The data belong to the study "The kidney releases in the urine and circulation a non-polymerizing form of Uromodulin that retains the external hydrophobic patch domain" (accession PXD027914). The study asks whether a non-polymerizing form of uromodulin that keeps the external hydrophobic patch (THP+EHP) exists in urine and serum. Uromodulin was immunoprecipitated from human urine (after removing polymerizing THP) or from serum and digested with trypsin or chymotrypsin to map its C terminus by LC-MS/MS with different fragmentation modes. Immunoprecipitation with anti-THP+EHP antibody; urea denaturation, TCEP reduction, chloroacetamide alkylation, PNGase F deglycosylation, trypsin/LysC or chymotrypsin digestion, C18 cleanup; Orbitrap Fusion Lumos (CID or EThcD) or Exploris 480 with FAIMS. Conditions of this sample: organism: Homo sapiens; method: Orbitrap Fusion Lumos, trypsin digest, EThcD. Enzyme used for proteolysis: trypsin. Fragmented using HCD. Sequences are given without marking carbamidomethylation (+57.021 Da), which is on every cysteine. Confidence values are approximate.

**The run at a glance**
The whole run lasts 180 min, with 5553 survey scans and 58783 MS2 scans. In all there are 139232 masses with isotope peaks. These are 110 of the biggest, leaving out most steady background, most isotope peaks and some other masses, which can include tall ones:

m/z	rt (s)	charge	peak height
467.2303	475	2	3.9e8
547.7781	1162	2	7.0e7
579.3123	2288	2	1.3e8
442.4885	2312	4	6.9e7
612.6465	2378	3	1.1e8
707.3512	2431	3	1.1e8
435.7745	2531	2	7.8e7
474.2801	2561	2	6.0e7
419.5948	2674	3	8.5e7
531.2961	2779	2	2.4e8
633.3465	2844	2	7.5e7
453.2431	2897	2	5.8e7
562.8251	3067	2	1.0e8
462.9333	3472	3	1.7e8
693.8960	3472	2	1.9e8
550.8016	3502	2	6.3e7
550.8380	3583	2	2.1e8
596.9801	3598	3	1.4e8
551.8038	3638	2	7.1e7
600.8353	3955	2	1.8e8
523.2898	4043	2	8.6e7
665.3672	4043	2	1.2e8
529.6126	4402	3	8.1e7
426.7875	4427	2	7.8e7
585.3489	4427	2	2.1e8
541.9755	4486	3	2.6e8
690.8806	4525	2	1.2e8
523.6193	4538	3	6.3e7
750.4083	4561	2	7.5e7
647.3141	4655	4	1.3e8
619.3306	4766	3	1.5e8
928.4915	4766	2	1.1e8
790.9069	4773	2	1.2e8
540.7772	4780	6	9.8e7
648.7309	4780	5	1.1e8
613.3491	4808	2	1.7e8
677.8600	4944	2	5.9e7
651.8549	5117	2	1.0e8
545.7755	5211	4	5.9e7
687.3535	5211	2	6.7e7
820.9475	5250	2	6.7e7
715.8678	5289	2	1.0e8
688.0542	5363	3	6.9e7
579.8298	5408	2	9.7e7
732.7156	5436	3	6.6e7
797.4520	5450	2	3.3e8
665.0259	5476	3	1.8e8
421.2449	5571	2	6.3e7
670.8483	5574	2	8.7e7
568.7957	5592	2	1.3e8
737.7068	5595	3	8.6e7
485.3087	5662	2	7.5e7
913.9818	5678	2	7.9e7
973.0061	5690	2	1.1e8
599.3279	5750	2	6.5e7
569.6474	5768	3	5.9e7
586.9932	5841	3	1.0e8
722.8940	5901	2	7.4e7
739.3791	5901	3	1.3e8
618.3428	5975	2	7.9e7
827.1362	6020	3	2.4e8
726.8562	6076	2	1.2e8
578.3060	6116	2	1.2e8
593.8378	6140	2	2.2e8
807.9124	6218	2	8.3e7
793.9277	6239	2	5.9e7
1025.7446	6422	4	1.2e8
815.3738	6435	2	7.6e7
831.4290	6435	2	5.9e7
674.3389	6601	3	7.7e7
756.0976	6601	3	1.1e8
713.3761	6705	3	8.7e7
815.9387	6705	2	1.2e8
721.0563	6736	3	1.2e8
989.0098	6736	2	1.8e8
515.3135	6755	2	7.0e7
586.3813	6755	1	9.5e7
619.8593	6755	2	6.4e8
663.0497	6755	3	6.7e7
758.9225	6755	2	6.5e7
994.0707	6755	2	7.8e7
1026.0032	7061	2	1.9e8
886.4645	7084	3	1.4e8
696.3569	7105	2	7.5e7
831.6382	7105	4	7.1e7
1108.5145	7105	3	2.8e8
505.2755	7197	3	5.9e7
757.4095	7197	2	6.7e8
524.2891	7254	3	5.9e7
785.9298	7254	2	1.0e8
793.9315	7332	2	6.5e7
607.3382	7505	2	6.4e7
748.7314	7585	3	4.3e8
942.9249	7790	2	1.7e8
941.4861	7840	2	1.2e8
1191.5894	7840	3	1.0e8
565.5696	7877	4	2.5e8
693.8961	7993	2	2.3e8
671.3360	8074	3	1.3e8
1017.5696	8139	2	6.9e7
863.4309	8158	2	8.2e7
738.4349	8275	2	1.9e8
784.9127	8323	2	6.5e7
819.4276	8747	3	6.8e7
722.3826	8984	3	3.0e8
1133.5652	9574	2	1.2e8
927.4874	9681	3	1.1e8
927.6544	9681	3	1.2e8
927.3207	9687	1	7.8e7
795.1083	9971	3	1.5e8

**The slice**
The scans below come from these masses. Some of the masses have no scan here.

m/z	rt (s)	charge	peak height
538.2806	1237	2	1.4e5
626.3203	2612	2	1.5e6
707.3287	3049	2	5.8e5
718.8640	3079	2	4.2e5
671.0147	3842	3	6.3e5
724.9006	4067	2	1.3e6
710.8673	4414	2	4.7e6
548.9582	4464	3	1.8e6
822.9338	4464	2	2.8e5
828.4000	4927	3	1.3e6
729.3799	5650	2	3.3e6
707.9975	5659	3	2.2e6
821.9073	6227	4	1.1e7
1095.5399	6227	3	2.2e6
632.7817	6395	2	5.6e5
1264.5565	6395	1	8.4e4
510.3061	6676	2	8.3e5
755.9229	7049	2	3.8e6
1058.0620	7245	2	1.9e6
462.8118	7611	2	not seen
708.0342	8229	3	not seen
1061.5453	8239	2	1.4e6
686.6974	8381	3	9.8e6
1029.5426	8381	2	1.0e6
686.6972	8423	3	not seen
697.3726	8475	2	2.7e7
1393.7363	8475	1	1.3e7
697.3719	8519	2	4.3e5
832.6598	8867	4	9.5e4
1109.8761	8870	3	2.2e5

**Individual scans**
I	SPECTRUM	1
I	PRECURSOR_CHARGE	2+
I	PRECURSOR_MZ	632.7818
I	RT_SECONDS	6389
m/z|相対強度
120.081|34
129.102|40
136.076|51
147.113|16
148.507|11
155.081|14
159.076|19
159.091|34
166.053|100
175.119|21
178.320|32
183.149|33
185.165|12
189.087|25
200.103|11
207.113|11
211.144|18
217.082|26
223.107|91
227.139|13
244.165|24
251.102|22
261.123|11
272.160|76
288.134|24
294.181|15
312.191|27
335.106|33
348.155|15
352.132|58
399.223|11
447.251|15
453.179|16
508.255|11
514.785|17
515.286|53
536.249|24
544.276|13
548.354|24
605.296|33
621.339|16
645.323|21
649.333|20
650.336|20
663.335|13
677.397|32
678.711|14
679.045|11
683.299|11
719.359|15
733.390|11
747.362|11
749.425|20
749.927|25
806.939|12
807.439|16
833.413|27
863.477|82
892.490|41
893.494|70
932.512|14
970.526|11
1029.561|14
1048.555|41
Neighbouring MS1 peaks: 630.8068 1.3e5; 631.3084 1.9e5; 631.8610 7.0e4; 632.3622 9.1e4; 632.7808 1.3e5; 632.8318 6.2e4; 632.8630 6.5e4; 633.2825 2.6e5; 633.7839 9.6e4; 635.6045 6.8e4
Putative peptide: SYPITSYTWM[Oxidation] - near certain
What each peak is:
- 136.076: imm(Y)
- 159.091: imm(W)
- 166.053: y1
- 223.107: a2
- 251.102: b2
- 288.134: y2-64
- 294.181: int(PIT-18)
- 312.191: int(PIT)
- 348.155: b3
- 352.132: y2
- 399.223: int(PITS)
- 453.179: y3
- 544.276: b5-18
- 663.335: int(PITSYT)

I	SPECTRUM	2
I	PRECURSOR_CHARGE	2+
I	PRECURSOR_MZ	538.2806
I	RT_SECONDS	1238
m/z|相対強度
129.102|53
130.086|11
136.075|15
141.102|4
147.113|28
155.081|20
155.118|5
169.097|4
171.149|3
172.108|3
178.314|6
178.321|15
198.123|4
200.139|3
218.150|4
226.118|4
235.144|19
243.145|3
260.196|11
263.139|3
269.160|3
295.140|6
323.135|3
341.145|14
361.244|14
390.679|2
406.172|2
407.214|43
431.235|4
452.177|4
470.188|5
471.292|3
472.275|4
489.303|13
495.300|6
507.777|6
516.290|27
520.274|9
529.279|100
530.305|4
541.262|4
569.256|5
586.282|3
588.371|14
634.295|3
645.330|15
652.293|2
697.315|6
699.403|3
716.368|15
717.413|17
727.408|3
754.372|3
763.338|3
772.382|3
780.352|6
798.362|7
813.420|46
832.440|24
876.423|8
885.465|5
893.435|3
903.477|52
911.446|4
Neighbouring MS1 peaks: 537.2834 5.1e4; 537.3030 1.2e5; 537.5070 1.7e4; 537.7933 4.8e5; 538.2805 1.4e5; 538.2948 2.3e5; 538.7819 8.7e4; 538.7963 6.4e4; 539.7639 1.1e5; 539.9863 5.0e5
Putative peptide: VYPADVQQR - near certain
What each peak is:
- 136.075: imm(Y)
- 235.144: a2
- 263.139: b2
- 407.214: y7^2+
- 529.279: parent-18^2+
- 530.305: y4
- 645.330: b6
- 716.368: y6
- 813.420: y7

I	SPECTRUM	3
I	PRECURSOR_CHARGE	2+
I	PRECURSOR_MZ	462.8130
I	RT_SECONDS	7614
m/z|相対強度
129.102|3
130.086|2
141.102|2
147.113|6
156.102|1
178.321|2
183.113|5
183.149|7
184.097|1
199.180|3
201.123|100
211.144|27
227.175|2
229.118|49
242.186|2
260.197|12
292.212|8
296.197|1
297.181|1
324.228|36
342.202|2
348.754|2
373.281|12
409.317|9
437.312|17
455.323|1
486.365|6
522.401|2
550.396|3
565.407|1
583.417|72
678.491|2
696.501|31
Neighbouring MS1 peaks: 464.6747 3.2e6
Putative peptide: DLLPLILK - very likely
What each peak is:
- 129.102: y1-18
- 130.086: y1-17
- 147.113: y1
- 183.149: int(LP-28)
- 199.180: int(LL-28)
- 201.123: a2
- 211.144: int(LP)
- 227.175: int(LL)
- 229.118: b2
- 242.186: y2-18
- 260.197: y2
- 292.212: y5^2+
- 324.228: int(LLP)
- 342.202: b3
- 348.754: y6^2+
- 373.281: y3
- 437.312: int(LLPL)
- 486.365: y4
- 583.417: y5
- 696.501: y6

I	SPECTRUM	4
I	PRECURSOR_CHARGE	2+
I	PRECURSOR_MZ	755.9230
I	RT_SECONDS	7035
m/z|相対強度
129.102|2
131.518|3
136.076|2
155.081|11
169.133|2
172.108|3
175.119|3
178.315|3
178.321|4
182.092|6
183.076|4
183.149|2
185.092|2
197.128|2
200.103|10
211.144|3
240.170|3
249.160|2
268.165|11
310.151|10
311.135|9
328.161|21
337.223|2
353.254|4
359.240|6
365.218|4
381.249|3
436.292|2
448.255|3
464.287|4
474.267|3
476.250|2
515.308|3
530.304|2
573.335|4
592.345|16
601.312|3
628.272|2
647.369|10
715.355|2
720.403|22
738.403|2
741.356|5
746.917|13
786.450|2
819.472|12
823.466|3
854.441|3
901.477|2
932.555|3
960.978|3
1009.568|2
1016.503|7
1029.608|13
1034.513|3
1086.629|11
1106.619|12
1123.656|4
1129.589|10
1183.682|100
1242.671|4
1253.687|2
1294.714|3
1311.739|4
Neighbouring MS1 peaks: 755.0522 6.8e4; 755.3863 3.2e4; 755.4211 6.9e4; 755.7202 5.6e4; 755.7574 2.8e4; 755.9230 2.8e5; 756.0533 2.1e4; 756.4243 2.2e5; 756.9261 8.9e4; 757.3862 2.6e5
Putative peptide: QAQPGPLVFVDLAR - near certain
What each peak is:
- 155.081: int(PG)
- 172.108: a2
- 175.119: y1
- 182.092: b2-18
- 183.076: b2-17
- 183.149: int(PL-28)
- 200.103: b2
- 211.144: int(PL)
- 268.165: int(GPL)
- 310.151: b3-18
- 311.135: b3-17
- 328.161: b3
- 359.240: y3
- 365.218: int(PGPL)
- 464.287: int(PGPLV)
- 474.267: y4
- 515.308: y9^2+
- 573.335: y5
- 592.345: y11^2+
- 647.369: y12-18^2+
- 720.403: y6
- 746.917: parent-18^2+
- 819.472: y7
- 932.555: y8
- 1029.608: y9
- 1086.629: y10
- 1183.682: y11
- 1294.714: y12-17
- 1311.739: y12
Likely interfering peptide: VPFTSEPDHFPSVSYVSVLR (3+), giving b2 197.128, y7 823.466, y9 1009.568, y10 1106.619, y11 1253.687

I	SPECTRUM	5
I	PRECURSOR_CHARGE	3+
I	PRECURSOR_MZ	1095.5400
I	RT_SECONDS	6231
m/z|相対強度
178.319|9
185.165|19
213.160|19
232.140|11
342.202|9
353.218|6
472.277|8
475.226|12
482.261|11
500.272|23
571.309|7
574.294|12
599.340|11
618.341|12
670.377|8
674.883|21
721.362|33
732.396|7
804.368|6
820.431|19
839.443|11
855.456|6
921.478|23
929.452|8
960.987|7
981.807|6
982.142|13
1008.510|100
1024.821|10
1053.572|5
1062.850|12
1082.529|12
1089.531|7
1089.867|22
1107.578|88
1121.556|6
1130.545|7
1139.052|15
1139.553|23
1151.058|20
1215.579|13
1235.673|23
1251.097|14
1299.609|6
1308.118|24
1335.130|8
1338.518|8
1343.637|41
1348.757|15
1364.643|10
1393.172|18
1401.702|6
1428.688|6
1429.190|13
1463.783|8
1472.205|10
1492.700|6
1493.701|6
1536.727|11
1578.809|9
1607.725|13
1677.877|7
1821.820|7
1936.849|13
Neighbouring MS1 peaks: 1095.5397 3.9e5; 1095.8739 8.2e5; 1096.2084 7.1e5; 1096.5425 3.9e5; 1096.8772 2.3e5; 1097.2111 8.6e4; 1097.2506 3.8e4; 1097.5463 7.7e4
Putative peptide: VLESAVANAEHNEGADVDDLKVSTVFVNEGR - near certain
What each peak is:
- 185.165: a2
- 213.160: b2
- 232.140: y2
- 342.202: b3
- 472.277: a5
- 475.226: y4
- 482.261: b5-18
- 500.272: b5
- 574.294: y5
- 599.340: b6
- 618.341: y11^2+
- 670.377: b7
- 674.883: y12^2+
- 721.362: y6
- 732.396: y13^2+
- 804.368: b16^2+
- 820.431: y7
- 839.443: y15^2+
- 855.456: b9
- 921.478: y8
- 960.987: y18^2+
- 981.807: y28^3+
- 982.142: y28^3+ 13C
- 1008.510: y9
- 1024.821: y29^3+
- 1082.529: y20^2+
- 1089.867: parent-17^3+
- 1107.578: y10
- 1121.556: b11
- 1130.545: b22-17^2+
- 1139.052: b22^2+
- 1139.553: b22^2+ 13C
- 1151.058: y21^2+
- 1215.579: y22^2+
- 1235.673: y11
- 1251.097: y23^2+
- 1299.609: y24-17^2+
- 1308.118: y24^2+
- 1335.130: y25-17^2+
- 1343.637: y25^2+
- 1348.757: y12
- 1364.643: b13
- 1393.172: y26^2+
- 1428.688: y27^2+
- 1429.190: y27^2+ 13C
- 1463.783: y13
- 1472.205: y28^2+
- 1492.700: b15
- 1493.701: b15 13C
- 1536.727: y29^2+
- 1578.809: y14
- 1607.725: b16
- 1677.877: y15
- 1821.820: b18
- 1936.849: b19

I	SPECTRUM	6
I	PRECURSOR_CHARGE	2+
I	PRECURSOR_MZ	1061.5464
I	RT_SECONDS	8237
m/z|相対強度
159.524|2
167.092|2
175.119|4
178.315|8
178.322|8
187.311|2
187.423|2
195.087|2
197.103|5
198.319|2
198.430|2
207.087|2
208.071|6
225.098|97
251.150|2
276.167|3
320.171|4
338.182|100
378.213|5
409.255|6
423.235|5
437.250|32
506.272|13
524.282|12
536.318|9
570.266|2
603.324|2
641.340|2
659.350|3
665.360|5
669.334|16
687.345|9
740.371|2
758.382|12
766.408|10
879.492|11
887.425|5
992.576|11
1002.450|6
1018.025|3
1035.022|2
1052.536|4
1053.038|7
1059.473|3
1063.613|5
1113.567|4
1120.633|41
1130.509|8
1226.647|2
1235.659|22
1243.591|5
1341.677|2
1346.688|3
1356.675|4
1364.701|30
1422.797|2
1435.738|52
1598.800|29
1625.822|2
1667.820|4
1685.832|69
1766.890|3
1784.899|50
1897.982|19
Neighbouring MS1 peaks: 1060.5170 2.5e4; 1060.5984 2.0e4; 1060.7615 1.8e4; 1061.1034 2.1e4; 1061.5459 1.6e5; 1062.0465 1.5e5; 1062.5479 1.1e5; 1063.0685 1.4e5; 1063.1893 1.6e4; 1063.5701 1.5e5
Putative peptide: SHIVSYAEDGALLTELFTR - near certain
What each peak is:
- 175.119: y1
- 197.103: a2
- 207.087: b2-18
- 225.098: b2
- 251.150: int(HI)
- 276.167: y2
- 320.171: b3-18
- 338.182: b3
- 409.255: a4
- 423.235: y3
- 437.250: b4
- 506.272: b5-18
- 524.282: b5
- 536.318: y4
- 659.350: a6
- 665.360: y5
- 669.334: b6-18
- 687.345: b6
- 740.371: b7-18
- 758.382: b7
- 766.408: y6
- 879.492: y7
- 887.425: b8
- 992.576: y8
- 1002.450: b9
- 1018.025: y18^2+
- 1052.536: parent-18^2+
- 1053.038: parent-17^2+
- 1059.473: b10
- 1063.613: y9
- 1120.633: y10
- 1130.509: b11
- 1235.659: y11
- 1243.591: b12
- 1346.688: y12-18
- 1356.675: b13
- 1364.701: y12
- 1435.738: y13
- 1598.800: y14
- 1667.820: y15-18
- 1685.832: y15
- 1766.890: y16-18
- 1784.899: y16
- 1897.982: y17

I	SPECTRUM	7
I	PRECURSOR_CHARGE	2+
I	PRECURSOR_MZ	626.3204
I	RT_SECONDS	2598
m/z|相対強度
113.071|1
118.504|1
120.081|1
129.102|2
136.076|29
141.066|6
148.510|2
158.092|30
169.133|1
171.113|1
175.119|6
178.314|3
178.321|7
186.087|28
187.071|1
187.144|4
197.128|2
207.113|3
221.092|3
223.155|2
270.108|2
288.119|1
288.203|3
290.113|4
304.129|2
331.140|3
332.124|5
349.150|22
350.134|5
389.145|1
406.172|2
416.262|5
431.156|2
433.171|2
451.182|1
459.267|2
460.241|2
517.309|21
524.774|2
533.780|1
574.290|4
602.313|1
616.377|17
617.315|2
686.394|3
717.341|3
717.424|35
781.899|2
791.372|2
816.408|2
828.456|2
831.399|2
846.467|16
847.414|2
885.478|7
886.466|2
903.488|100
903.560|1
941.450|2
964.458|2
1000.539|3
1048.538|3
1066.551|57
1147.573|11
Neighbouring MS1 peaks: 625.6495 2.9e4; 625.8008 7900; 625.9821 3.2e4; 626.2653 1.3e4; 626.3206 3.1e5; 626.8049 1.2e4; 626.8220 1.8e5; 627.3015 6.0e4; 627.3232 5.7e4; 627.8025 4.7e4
Putative peptide: NAYGETVTQLR - near certain
What each peak is:
- 136.076: imm(Y)
- 158.092: a2
- 175.119: y1
- 186.087: b2
- 187.071: int(GE)
- 221.092: int(YG)
- 270.108: int(GET-18)
- 288.119: int(GET)
- 288.203: y2
- 331.140: b3-18
- 332.124: b3-17
- 349.150: b3
- 350.134: int(YGE)
- 389.145: b4-17
- 406.172: b4
- 416.262: y3
- 451.182: int(YGET)
- 517.309: y4
- 524.774: y9-18^2+
- 533.780: y9^2+
- 616.377: y5
- 617.315: parent-18^2+
- 717.424: y6
- 828.456: y7-18
- 846.467: y7
- 885.478: y8-18
- 886.466: y8-17
- 903.488: y8
- 1048.538: y9-18
- 1066.551: y9

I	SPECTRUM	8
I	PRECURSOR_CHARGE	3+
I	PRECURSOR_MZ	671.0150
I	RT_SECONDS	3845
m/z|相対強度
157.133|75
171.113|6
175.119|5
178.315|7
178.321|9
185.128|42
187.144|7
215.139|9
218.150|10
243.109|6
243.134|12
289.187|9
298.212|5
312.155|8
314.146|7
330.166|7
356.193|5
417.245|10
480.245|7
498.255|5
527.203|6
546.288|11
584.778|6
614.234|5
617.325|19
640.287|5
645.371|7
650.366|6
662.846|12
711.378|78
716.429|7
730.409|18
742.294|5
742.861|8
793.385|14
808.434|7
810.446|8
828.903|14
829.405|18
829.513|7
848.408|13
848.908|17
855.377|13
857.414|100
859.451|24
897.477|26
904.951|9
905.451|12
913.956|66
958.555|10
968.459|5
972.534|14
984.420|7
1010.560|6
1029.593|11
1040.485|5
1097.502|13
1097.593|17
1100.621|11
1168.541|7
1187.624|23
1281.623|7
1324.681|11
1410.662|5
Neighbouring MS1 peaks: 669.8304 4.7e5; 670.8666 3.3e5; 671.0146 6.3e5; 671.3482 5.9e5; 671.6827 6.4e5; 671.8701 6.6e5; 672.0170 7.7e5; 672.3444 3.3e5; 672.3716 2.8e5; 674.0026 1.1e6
Putative peptide: AIIGATCHSQIELAEQAAK - near certain
What each peak is:
- 157.133: a2
- 171.113: int(IG)
- 185.128: b2
- 215.139: int(IE-28)
- 218.150: y2
- 243.134: int(IE)
- 289.187: y3
- 298.212: b3
- 417.245: y4
- 546.288: y5
- 617.325: y6
- 662.846: y12^2+
- 730.409: y7
- 742.861: y13^2+
- 793.385: y14^2+
- 828.903: y15^2+
- 829.405: y15^2+ 13C
- 848.408: y16-18^2+
- 848.908: y16-17^2+
- 857.414: y16^2+
- 859.451: y8
- 904.951: y17-18^2+
- 905.451: y17-17^2+
- 913.956: y17^2+
- 972.534: y9
- 1187.624: y11
- 1281.623: b12
- 1324.681: y12

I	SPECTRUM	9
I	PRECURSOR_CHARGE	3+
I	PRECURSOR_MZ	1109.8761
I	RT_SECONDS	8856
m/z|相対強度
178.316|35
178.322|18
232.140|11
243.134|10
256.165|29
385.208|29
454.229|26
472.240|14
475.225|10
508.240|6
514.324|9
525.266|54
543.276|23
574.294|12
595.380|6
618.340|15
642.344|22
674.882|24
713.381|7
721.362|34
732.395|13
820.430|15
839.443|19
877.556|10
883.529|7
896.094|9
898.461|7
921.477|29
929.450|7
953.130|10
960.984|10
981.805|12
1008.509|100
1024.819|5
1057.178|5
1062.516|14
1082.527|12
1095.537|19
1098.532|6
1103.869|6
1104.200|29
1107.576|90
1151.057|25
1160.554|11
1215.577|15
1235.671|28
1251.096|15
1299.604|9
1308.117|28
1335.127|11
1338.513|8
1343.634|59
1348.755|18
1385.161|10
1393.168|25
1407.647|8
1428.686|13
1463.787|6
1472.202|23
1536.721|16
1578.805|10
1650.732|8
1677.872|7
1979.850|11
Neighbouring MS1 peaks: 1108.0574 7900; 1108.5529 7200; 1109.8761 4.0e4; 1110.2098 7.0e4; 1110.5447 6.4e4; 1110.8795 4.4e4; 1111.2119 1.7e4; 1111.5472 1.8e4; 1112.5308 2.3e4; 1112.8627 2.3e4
Relative to scan 5, the neutral mass is about 43.01 Da heavier. The peaks in common include scan 5's y24^2+, y25^2+, y26^2+, y27^2+, y28^2+, y28^3+, y29^2+ and y29^3+. Shifted by that mass: scan 5's b2 to 256.165, b3 to 385.208, b5 to 543.276, b6 to 642.344, b7 to 713.381.
Putative peptide: [Carbamyl]-VLESAVANAEHNEGADVDDLKVSTVFVNEGR - very likely
What each peak is:
- 232.140: y2
- 243.134: int(LE)
- 256.165: b2
- 385.208: b3
- 454.229: b4-18
- 472.240: b4
- 475.225: y4
- 525.266: b5-18
- 543.276: b5
- 574.294: y5
- 618.340: y11^2+
- 642.344: b6
- 674.882: y12^2+
- 713.381: b7
- 721.362: y6
- 732.395: y13^2+
- 820.430: y7
- 839.443: y15^2+
- 898.461: b9
- 921.477: y8
- 960.984: y18^2+
- 981.805: y28^3+
- 1008.509: y9
- 1024.819: y29^3+
- 1062.516: y30^3+
- 1082.527: y20^2+
- 1103.869: parent-18^3+
- 1104.200: parent-17^3+
- 1107.576: y10
- 1151.057: y21^2+
- 1160.554: b22^2+
- 1215.577: y22^2+
- 1235.671: y11
- 1251.096: y23^2+
- 1299.604: y24-17^2+
- 1308.117: y24^2+
- 1335.127: y25-17^2+
- 1343.634: y25^2+
- 1348.755: y12
- 1393.168: y26^2+
- 1407.647: b13
- 1428.686: y27^2+
- 1463.787: y13
- 1472.202: y28^2+
- 1536.721: y29^2+
- 1578.805: y14
- 1650.732: b16
- 1677.872: y15
- 1979.850: b19

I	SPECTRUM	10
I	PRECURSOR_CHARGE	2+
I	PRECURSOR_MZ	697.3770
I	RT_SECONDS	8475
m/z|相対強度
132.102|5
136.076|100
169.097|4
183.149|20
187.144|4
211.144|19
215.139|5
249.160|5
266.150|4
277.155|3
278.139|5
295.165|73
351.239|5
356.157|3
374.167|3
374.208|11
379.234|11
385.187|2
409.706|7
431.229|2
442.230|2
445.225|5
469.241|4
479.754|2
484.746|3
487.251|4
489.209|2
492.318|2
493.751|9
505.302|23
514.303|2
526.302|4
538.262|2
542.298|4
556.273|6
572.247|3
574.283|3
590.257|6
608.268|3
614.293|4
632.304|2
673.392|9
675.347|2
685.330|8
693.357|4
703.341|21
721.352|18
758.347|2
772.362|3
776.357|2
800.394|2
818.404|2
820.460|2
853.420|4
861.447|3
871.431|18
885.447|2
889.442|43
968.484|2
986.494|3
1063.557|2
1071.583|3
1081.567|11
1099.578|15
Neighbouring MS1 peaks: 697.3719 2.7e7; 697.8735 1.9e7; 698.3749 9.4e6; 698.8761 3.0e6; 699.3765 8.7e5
Putative peptide: LTGSGASFPAPIYL - very likely
What each peak is:
- 132.102: y1
- 136.076: imm(Y)
- 169.097: int(PA)
- 183.149: int(PI-28)
- 187.144: a2
- 211.144: int(PI)
- 215.139: b2
- 266.150: int(PAP)
- 277.155: y2-18
- 295.165: y2
- 374.208: int(PIY)
- 379.234: int(PAPI)
- 469.241: b6-18
- 487.251: b6
- 505.302: y4
- 542.298: int(PAPIY)
- 556.273: b7-18
- 574.283: b7
- 673.392: y6
- 693.357: a8
- 703.341: b8-18
- 721.352: b8
- 800.394: b9-18
- 818.404: b9
- 820.460: y7
- 861.447: a10
- 871.431: b10-18
- 889.442: b10
- 968.484: b11-18
- 986.494: b11
- 1071.583: a12
- 1081.567: b12-18
- 1099.578: b12

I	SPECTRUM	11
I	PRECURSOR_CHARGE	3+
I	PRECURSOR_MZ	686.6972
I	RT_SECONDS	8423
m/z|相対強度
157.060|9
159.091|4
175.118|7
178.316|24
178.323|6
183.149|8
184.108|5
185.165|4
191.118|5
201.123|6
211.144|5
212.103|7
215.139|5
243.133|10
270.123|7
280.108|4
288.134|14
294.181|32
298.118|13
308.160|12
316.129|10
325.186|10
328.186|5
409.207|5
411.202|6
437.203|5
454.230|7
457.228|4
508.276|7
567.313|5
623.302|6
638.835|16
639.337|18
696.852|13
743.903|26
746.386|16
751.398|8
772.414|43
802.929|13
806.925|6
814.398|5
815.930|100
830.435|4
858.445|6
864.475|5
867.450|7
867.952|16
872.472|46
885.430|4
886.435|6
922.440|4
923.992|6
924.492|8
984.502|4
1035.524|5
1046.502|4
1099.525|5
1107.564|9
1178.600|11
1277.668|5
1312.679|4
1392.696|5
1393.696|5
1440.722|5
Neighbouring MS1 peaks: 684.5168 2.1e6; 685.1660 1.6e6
Putative peptide: NPLELVDVADQLKDVDFK - near certain
What each peak is:
- 184.108: a2
- 212.103: b2
- 294.181: y2
- 308.160: b3-17
- 325.186: b3
- 328.186: int(LVD)
- 409.207: y3
- 437.203: b4-17
- 454.230: b4
- 457.228: int(ELVD)
- 508.276: y4
- 567.313: b5
- 623.302: y5
- 639.337: y11^2+
- 696.852: y12^2+
- 746.386: y13^2+
- 751.398: y6
- 802.929: y14^2+
- 858.445: y15-18^2+
- 864.475: y7
- 867.450: y15^2+
- 923.992: y16^2+
- 924.492: y16^2+ 13C
- 1107.564: y9
- 1178.600: y10
- 1277.668: y11
- 1392.696: y12
- 1393.696: y12 13C

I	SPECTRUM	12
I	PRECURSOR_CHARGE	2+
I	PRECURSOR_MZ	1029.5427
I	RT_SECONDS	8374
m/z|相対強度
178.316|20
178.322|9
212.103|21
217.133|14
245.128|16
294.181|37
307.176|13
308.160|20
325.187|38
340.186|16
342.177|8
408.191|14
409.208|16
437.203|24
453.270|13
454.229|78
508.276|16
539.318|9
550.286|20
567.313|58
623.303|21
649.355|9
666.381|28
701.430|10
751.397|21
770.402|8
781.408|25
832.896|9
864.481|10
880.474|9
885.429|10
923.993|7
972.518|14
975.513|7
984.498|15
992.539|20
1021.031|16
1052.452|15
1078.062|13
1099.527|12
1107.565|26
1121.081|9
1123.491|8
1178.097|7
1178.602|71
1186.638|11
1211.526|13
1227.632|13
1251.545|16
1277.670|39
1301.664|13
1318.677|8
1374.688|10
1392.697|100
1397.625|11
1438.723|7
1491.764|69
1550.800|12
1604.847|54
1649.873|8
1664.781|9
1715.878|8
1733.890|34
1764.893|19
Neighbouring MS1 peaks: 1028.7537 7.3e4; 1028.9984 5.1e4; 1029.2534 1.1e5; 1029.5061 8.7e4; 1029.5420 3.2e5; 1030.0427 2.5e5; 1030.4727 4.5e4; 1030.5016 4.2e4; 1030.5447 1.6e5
Same neutral mass as scan 11, at another charge. The peaks in common include that scan's y5, y6, y7, y9, y10, y11, y12 and y16^2+.
Putative peptide: NPLELVDVADQLKDVDFK - near certain
What each peak is:
- 212.103: b2
- 294.181: y2
- 307.176: b3-18
- 308.160: b3-17
- 325.187: b3
- 340.186: int(PLE)
- 409.208: y3
- 437.203: b4-17
- 453.270: int(PLEL)
- 454.229: b4
- 508.276: y4
- 539.318: a5
- 550.286: b5-17
- 567.313: b5
- 623.303: y5
- 649.355: b6-17
- 666.381: b6
- 751.397: y6
- 781.408: b7
- 864.481: y7
- 880.474: b8
- 923.993: y16^2+
- 972.518: y17^2+
- 975.513: y8-17
- 992.539: y8
- 1021.031: parent-17^2+
- 1107.565: y9
- 1178.602: y10
- 1277.670: y11
- 1374.688: y12-18
- 1392.697: y12
- 1491.764: y13
- 1550.800: b14
- 1604.847: y14
- 1649.873: b15
- 1715.878: y15-18
- 1733.890: y15
- 1764.893: b16

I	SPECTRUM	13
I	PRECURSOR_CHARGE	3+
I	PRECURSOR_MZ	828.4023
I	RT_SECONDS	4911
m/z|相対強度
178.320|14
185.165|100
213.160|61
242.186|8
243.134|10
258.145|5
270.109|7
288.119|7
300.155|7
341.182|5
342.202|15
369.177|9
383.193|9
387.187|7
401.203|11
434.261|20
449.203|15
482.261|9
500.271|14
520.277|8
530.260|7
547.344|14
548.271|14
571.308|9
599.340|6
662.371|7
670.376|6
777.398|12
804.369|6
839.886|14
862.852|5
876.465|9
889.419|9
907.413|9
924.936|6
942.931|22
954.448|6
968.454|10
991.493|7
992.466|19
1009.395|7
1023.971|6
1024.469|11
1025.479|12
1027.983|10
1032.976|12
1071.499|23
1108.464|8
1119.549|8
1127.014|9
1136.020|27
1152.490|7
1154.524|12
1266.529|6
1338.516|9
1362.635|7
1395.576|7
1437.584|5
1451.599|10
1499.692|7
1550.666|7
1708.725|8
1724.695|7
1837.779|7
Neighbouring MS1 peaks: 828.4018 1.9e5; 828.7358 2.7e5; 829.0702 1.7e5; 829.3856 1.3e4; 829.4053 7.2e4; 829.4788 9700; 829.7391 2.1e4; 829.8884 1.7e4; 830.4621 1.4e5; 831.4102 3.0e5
Against scan 5, this peptide measures about 801.41 Da lighter. Shared peaks include that scan's b2, b3, b5, b6, b7 and b16^2+. Moved by the same mass: that scan's y11 to 434.261 (y4 here), y12 to 547.344 (y5 here), y13 to 662.371 (y6 here), y14 to 777.398 (y7 here), y15 to 876.465 (y8 here).
Putative peptide: VLESAVANAEHNEGADVDDLKVST - near certain
What each peak is:
- 185.165: a2
- 213.160: b2
- 242.186: int(LK)
- 243.134: int(LE)
- 258.145: int(SAV)
- 270.109: int(ESA-18)
- 288.119: int(ESA)
- 342.202: b3
- 387.187: int(ESAV)
- 401.203: int(LESA)
- 434.261: y4
- 482.261: b5-18
- 500.271: b5
- 547.344: y5
- 599.340: b6
- 662.371: y6
- 670.376: b7
- 777.398: y7
- 804.369: b16^2+
- 876.465: y8
- 907.413: y17^2+
- 942.931: y18^2+
- 991.493: y9
- 992.466: y19^2+
- 1025.479: b20^2+
- 1027.983: y20^2+
- 1071.499: y21^2+
- 1119.549: y11
- 1127.014: y22-18^2+
- 1136.020: y22^2+
- 1362.635: y13
- 1499.692: y14

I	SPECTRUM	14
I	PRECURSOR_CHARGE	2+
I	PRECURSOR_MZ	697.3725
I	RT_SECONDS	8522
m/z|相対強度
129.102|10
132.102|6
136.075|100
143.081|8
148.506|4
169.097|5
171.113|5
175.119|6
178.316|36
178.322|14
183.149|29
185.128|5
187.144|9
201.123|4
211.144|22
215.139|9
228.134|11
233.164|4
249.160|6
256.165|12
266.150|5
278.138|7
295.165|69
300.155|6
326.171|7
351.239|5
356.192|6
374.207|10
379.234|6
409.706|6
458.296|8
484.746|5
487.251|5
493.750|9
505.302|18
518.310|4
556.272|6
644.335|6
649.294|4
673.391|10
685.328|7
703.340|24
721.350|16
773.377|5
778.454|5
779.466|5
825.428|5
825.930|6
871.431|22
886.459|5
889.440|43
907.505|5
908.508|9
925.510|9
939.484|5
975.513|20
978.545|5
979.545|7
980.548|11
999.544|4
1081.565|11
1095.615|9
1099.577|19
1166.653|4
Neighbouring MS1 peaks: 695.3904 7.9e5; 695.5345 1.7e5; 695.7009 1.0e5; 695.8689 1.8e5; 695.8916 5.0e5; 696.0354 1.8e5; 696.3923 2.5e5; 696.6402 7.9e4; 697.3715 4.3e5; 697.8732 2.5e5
Same precursor as scan 10. The peaks in common include scan 10's b6, b8, b10, b12, y1, y2, y4 and y6.
Putative peptide: LTGSGASFPAPIYL - near certain
What each peak is:
- 132.102: y1
- 136.075: imm(Y)
- 169.097: int(PA)
- 183.149: int(PI-28)
- 187.144: a2
- 211.144: int(PI)
- 215.139: b2
- 266.150: int(PAP)
- 295.165: y2
- 374.207: int(PIY)
- 379.234: int(PAPI)
- 487.251: b6
- 505.302: y4
- 556.272: b7-18
- 673.391: y6
- 703.340: b8-18
- 721.350: b8
- 871.431: b10-18
- 889.440: b10
- 1081.565: b12-18
- 1099.577: b12

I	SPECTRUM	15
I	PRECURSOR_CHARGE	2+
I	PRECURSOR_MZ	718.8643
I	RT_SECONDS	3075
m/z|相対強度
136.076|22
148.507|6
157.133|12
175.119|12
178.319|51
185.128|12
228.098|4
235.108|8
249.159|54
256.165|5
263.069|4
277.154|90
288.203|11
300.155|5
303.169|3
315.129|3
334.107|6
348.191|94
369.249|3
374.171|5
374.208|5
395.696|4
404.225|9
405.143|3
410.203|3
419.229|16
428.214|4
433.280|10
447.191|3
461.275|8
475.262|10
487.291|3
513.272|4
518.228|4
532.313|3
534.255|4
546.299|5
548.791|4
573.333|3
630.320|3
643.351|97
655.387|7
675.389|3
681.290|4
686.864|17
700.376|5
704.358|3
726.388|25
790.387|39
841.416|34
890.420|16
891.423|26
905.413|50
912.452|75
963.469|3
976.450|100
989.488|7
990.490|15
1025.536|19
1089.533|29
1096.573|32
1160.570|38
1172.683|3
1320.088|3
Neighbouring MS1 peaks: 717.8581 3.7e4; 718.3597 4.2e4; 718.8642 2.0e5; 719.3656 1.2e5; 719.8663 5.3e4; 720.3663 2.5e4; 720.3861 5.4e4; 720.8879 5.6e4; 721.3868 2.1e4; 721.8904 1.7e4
Putative peptide: LYAIADM[Oxidation]PAATQR - near certain
What each peak is:
- 136.076: imm(Y)
- 157.133: int(AI-28)
- 175.119: y1
- 185.128: int(AI)
- 235.108: int(YA)
- 249.159: a2
- 256.165: int(AIA)
- 263.069: int(DM[Oxidation])
- 277.154: b2
- 300.155: int(IAD)
- 334.107: int(ADM[Oxidation])
- 348.191: b3
- 395.696: y7^2+
- 404.225: y3
- 419.229: int(YAIA)
- 433.280: a4
- 447.191: int(IADM[Oxidation])
- 461.275: b4
- 475.262: y4
- 532.313: b5
- 546.299: y5
- 643.351: y6
- 686.864: parent-64^2+
- 726.388: y7-64
- 790.387: y7
- 841.416: y8-64
- 891.423: b8
- 905.413: y8
- 912.452: y9-64
- 976.450: y9
- 1025.536: y10-64
- 1089.533: y10
- 1096.573: y11-64
- 1160.570: y11

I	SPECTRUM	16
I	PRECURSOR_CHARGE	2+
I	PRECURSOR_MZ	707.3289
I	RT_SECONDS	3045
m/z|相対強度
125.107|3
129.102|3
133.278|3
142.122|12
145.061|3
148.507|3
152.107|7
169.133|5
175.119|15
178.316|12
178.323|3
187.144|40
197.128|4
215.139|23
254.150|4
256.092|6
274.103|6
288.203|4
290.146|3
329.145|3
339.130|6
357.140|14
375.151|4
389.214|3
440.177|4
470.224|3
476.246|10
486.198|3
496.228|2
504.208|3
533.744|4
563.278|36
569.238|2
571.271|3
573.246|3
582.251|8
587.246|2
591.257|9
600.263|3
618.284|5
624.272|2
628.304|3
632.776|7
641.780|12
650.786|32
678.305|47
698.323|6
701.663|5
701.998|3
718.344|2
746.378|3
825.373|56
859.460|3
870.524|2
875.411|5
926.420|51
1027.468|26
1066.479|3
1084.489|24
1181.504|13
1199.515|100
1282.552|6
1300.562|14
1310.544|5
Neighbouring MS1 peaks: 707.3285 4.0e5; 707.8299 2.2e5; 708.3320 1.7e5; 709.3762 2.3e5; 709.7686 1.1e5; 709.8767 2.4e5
Putative peptide: LTDGTTFDSSVDR - near certain
What each peak is:
- 175.119: y1
- 187.144: a2
- 197.128: b2-18
- 215.139: b2
- 256.092: int(TDG-18)
- 274.103: int(TDG)
- 290.146: y2
- 375.151: int(TDGT)
- 389.214: y3
- 470.224: b5-18
- 476.246: y4
- 533.744: y10-18^2+
- 563.278: y5
- 571.271: b6-18
- 591.257: y11-18^2+
- 600.263: y11^2+
- 641.780: y12-18^2+
- 650.786: y12^2+
- 678.305: y6
- 698.323: parent-18^2+
- 718.344: b7-18
- 825.373: y7
- 926.420: y8
- 1027.468: y9
- 1066.479: y10-18
- 1084.489: y10
- 1181.504: y11-18
- 1199.515: y11
- 1282.552: y12-18
- 1300.562: y12

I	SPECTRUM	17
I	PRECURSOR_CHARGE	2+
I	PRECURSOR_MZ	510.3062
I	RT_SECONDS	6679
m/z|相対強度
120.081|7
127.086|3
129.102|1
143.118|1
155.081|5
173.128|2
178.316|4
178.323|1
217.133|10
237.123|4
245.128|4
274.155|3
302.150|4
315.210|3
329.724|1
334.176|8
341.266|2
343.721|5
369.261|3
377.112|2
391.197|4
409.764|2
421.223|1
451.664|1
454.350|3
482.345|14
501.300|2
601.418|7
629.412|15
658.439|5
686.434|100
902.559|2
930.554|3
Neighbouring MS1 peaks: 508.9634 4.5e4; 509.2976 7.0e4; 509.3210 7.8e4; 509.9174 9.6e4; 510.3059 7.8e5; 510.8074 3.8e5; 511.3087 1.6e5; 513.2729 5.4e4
Putative peptide: not identified

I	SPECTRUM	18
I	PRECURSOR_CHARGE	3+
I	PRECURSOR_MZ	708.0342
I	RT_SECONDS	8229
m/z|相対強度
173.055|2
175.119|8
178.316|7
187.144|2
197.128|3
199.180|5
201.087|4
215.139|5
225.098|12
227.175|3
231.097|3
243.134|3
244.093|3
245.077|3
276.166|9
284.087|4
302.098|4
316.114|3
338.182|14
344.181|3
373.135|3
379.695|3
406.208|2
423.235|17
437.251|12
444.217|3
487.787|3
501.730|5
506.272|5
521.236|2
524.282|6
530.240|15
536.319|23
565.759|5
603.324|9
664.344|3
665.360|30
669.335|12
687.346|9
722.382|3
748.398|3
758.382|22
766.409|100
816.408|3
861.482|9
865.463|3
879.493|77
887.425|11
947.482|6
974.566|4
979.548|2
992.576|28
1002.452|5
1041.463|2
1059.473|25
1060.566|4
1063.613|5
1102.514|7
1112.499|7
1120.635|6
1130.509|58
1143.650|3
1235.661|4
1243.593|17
Same neutral mass as scan 6, at another charge and at about the same time. Shared peaks include that scan's y4, y5, y6, y7, y8, y9, y10 and y11.
Putative peptide: SHIVSYAEDGALLTELFTR - near certain
What each peak is:
- 173.055: int(DG)
- 175.119: y1
- 187.144: int(LT-28)
- 197.128: int(LT-18)
- 199.180: int(LL-28)
- 201.087: int(AE)
- 215.139: int(LT)
- 225.098: b2
- 227.175: int(LL)
- 231.097: int(TE)
- 243.134: int(EL)
- 244.093: int(DGA)
- 245.077: int(ED)
- 276.166: y2
- 284.087: int(EDG-18)
- 302.098: int(EDG)
- 316.114: int(AED)
- 338.182: b3
- 344.181: int(LTE)
- 373.135: int(AEDG)
- 379.695: b7^2+
- 406.208: y3-17
- 423.235: y3
- 437.251: b4
- 444.217: b8^2+
- 487.787: y8-18^2+
- 501.730: b9^2+
- 506.272: b5-18
- 521.236: b10-18^2+
- 524.282: b5
- 530.240: b10^2+
- 536.319: y4
- 565.759: b11^2+
- 665.360: y5
- 669.335: b6-18
- 687.346: b6
- 748.398: y6-18
- 758.382: b7
- 766.409: y6
- 861.482: y7-18
- 879.493: y7
- 887.425: b8
- 974.566: y8-18
- 992.576: y8
- 1002.452: b9
- 1041.463: b10-18
- 1059.473: b10
- 1063.613: y9
- 1102.514: a11
- 1112.499: b11-18
- 1120.635: y10
- 1130.509: b11
- 1235.661: y11
- 1243.593: b12

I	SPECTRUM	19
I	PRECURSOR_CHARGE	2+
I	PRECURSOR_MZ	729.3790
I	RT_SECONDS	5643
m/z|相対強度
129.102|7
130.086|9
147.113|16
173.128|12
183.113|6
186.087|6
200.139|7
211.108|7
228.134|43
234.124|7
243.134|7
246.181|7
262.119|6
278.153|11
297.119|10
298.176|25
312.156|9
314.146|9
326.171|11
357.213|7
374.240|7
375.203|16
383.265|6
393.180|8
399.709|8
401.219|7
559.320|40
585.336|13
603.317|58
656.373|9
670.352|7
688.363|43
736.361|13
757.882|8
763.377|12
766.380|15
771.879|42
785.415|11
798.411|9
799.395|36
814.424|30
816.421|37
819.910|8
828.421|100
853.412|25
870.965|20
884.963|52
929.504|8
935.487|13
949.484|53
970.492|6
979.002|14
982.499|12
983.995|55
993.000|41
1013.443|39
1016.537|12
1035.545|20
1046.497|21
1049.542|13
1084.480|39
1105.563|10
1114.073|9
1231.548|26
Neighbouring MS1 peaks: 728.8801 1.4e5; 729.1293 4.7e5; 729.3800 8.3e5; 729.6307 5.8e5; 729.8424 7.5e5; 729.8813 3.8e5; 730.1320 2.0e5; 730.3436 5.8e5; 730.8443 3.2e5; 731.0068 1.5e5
Putative peptide: no confident match
Some peaks fit a peptide that may have been co-isolated: RSVLEAENSAEREALLESLQEGQQVK (4+), giving y1 147.113, y2 246.181, y3 374.240, y5 559.320, b5 585.336, b6 656.373, y6 688.363, b7 785.415, y7 816.421, y8 929.504, y9 1016.537

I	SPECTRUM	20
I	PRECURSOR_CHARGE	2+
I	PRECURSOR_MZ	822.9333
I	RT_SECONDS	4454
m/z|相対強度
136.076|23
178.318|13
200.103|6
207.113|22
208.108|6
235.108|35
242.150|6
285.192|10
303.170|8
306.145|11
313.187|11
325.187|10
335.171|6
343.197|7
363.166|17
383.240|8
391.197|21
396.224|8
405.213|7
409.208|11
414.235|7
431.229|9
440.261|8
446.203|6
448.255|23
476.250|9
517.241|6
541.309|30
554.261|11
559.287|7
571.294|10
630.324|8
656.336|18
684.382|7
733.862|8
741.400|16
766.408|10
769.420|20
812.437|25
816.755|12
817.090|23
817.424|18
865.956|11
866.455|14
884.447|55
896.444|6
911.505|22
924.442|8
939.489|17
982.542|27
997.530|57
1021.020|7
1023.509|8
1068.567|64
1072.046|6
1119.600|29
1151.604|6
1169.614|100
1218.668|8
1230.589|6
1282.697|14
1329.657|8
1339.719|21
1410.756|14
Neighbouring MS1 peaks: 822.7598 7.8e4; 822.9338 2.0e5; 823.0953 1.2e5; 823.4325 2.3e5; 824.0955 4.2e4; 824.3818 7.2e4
Putative peptide: YAAGLTALDIDTGHVK - near certain
What each peak is:
- 136.076: imm(Y)
- 200.103: int(AAG)
- 207.113: a2
- 235.108: b2
- 242.150: int(AGL)
- 306.145: b3
- 313.187: int(AAGL)
- 335.171: a4
- 343.197: int(AGLT)
- 363.166: b4
- 383.240: y3
- 440.261: y4
- 448.255: a5
- 476.250: b5
- 541.309: y5
- 559.287: b6-18
- 630.324: b7-18
- 656.336: y6
- 741.400: y15^2+
- 769.420: y7
- 884.447: y8
- 997.530: y9
- 1068.567: y10
- 1151.604: y11-18
- 1169.614: y11
- 1282.697: y12
- 1339.719: y13
- 1410.756: y14

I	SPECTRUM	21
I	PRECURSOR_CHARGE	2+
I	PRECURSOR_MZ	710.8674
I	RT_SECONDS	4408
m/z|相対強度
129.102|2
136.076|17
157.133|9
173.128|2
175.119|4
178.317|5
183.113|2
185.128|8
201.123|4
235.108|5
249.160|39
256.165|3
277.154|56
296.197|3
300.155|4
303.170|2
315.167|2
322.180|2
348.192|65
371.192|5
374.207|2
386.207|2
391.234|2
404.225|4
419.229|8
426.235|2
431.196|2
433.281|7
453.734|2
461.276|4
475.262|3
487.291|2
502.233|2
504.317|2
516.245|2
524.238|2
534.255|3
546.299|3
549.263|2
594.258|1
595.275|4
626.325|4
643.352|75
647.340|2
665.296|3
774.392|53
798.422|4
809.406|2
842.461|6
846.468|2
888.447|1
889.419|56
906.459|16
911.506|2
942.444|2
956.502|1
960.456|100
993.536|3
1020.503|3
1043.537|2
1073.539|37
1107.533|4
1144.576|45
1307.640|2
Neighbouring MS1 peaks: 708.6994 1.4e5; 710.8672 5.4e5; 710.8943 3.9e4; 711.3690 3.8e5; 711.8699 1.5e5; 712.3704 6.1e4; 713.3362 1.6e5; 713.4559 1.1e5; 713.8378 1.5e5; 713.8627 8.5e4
Compared with scan 15, this peptide measures about 15.99 Da lighter. Shared peaks include scan 15's b2, b3, b4, y1, y3, y4, y5 and y6. Shifted by that mass: that scan's y7 to 774.392, y8 to 889.419, y9 to 960.456, y10 to 1073.539, y11 to 1144.576.
Putative peptide: LYAIADMPAATQR - near certain
What each peak is:
- 136.076: imm(Y)
- 157.133: int(AI-28)
- 175.119: y1
- 185.128: int(AI)
- 235.108: int(YA)
- 249.160: a2
- 256.165: int(AIA)
- 277.154: b2
- 300.155: int(IAD)
- 322.180: y6^2+
- 348.192: b3
- 371.192: int(AIAD)
- 404.225: y3
- 419.229: int(YAIA)
- 431.196: int(IADM)
- 433.281: a4
- 461.276: b4
- 475.262: y4
- 546.299: y5
- 626.325: y6-17
- 643.352: y6
- 647.340: b6
- 774.392: y7
- 889.419: y8
- 942.444: y9-18
- 960.456: y9
- 1073.539: y10
- 1144.576: y11
- 1307.640: y12

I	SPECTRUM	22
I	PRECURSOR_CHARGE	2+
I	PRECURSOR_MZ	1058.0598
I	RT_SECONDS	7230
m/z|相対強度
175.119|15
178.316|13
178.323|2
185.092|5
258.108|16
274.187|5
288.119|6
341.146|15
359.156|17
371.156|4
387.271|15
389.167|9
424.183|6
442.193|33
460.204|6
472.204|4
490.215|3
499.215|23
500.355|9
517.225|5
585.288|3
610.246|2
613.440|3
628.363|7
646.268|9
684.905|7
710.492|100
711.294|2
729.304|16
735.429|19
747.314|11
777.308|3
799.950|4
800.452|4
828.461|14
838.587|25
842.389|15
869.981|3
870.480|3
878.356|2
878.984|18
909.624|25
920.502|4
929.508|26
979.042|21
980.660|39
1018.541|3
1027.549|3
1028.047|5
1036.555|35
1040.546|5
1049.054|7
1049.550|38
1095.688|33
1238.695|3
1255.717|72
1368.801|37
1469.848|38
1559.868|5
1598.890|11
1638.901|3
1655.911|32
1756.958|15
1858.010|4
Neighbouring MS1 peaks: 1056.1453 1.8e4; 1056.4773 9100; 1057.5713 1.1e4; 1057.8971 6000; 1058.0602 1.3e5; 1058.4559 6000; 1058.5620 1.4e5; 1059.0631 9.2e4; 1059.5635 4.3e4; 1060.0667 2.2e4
Putative peptide: DVTTGETLCNADKPIILVR - very likely
What each peak is:
- 175.119: y1
- 274.187: y2
- 288.119: int(TGE)
- 387.271: y3
- 389.167: int(TTGE)
- 500.355: y4
- 613.440: y5
- 710.492: y6
- 838.587: y7
- 1049.054: parent-18^2+
- 1049.550: parent-17^2+

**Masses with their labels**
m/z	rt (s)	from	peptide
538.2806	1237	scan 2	VYPADVQQR
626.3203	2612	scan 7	NAYGETVTQLR
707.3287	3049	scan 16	LTDGTTFDSSVDR
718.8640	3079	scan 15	LYAIADM[Oxidation]PAATQR
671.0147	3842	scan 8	AIIGATCHSQIELAEQAAK
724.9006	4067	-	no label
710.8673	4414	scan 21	LYAIADMPAATQR
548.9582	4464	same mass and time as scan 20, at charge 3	YAAGLTALDIDTGHVK
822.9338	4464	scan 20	YAAGLTALDIDTGHVK
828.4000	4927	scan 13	VLESAVANAEHNEGADVDDLKVST
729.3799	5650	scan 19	no label
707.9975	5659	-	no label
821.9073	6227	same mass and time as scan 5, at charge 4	VLESAVANAEHNEGADVDDLKVSTVFVNEGR
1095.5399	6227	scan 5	VLESAVANAEHNEGADVDDLKVSTVFVNEGR
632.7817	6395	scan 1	SYPITSYTWM[Oxidation]
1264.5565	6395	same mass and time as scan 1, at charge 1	SYPITSYTWM[Oxidation]
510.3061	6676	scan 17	no label
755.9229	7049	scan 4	QAQPGPLVFVDLAR
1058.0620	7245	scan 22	DVTTGETLCNADKPIILVR
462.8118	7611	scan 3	DLLPLILK
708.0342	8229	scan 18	SHIVSYAEDGALLTELFTR
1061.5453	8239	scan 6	SHIVSYAEDGALLTELFTR
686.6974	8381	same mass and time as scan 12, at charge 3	NPLELVDVADQLKDVDFK
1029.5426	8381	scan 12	NPLELVDVADQLKDVDFK
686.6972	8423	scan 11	NPLELVDVADQLKDVDFK
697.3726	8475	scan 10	LTGSGASFPAPIYL
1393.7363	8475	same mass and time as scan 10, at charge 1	LTGSGASFPAPIYL
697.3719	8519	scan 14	LTGSGASFPAPIYL
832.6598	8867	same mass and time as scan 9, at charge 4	[Carbamyl]-VLESAVANAEHNEGADVDDLKVSTVFVNEGR
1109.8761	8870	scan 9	[Carbamyl]-VLESAVANAEHNEGADVDDLKVSTVFVNEGR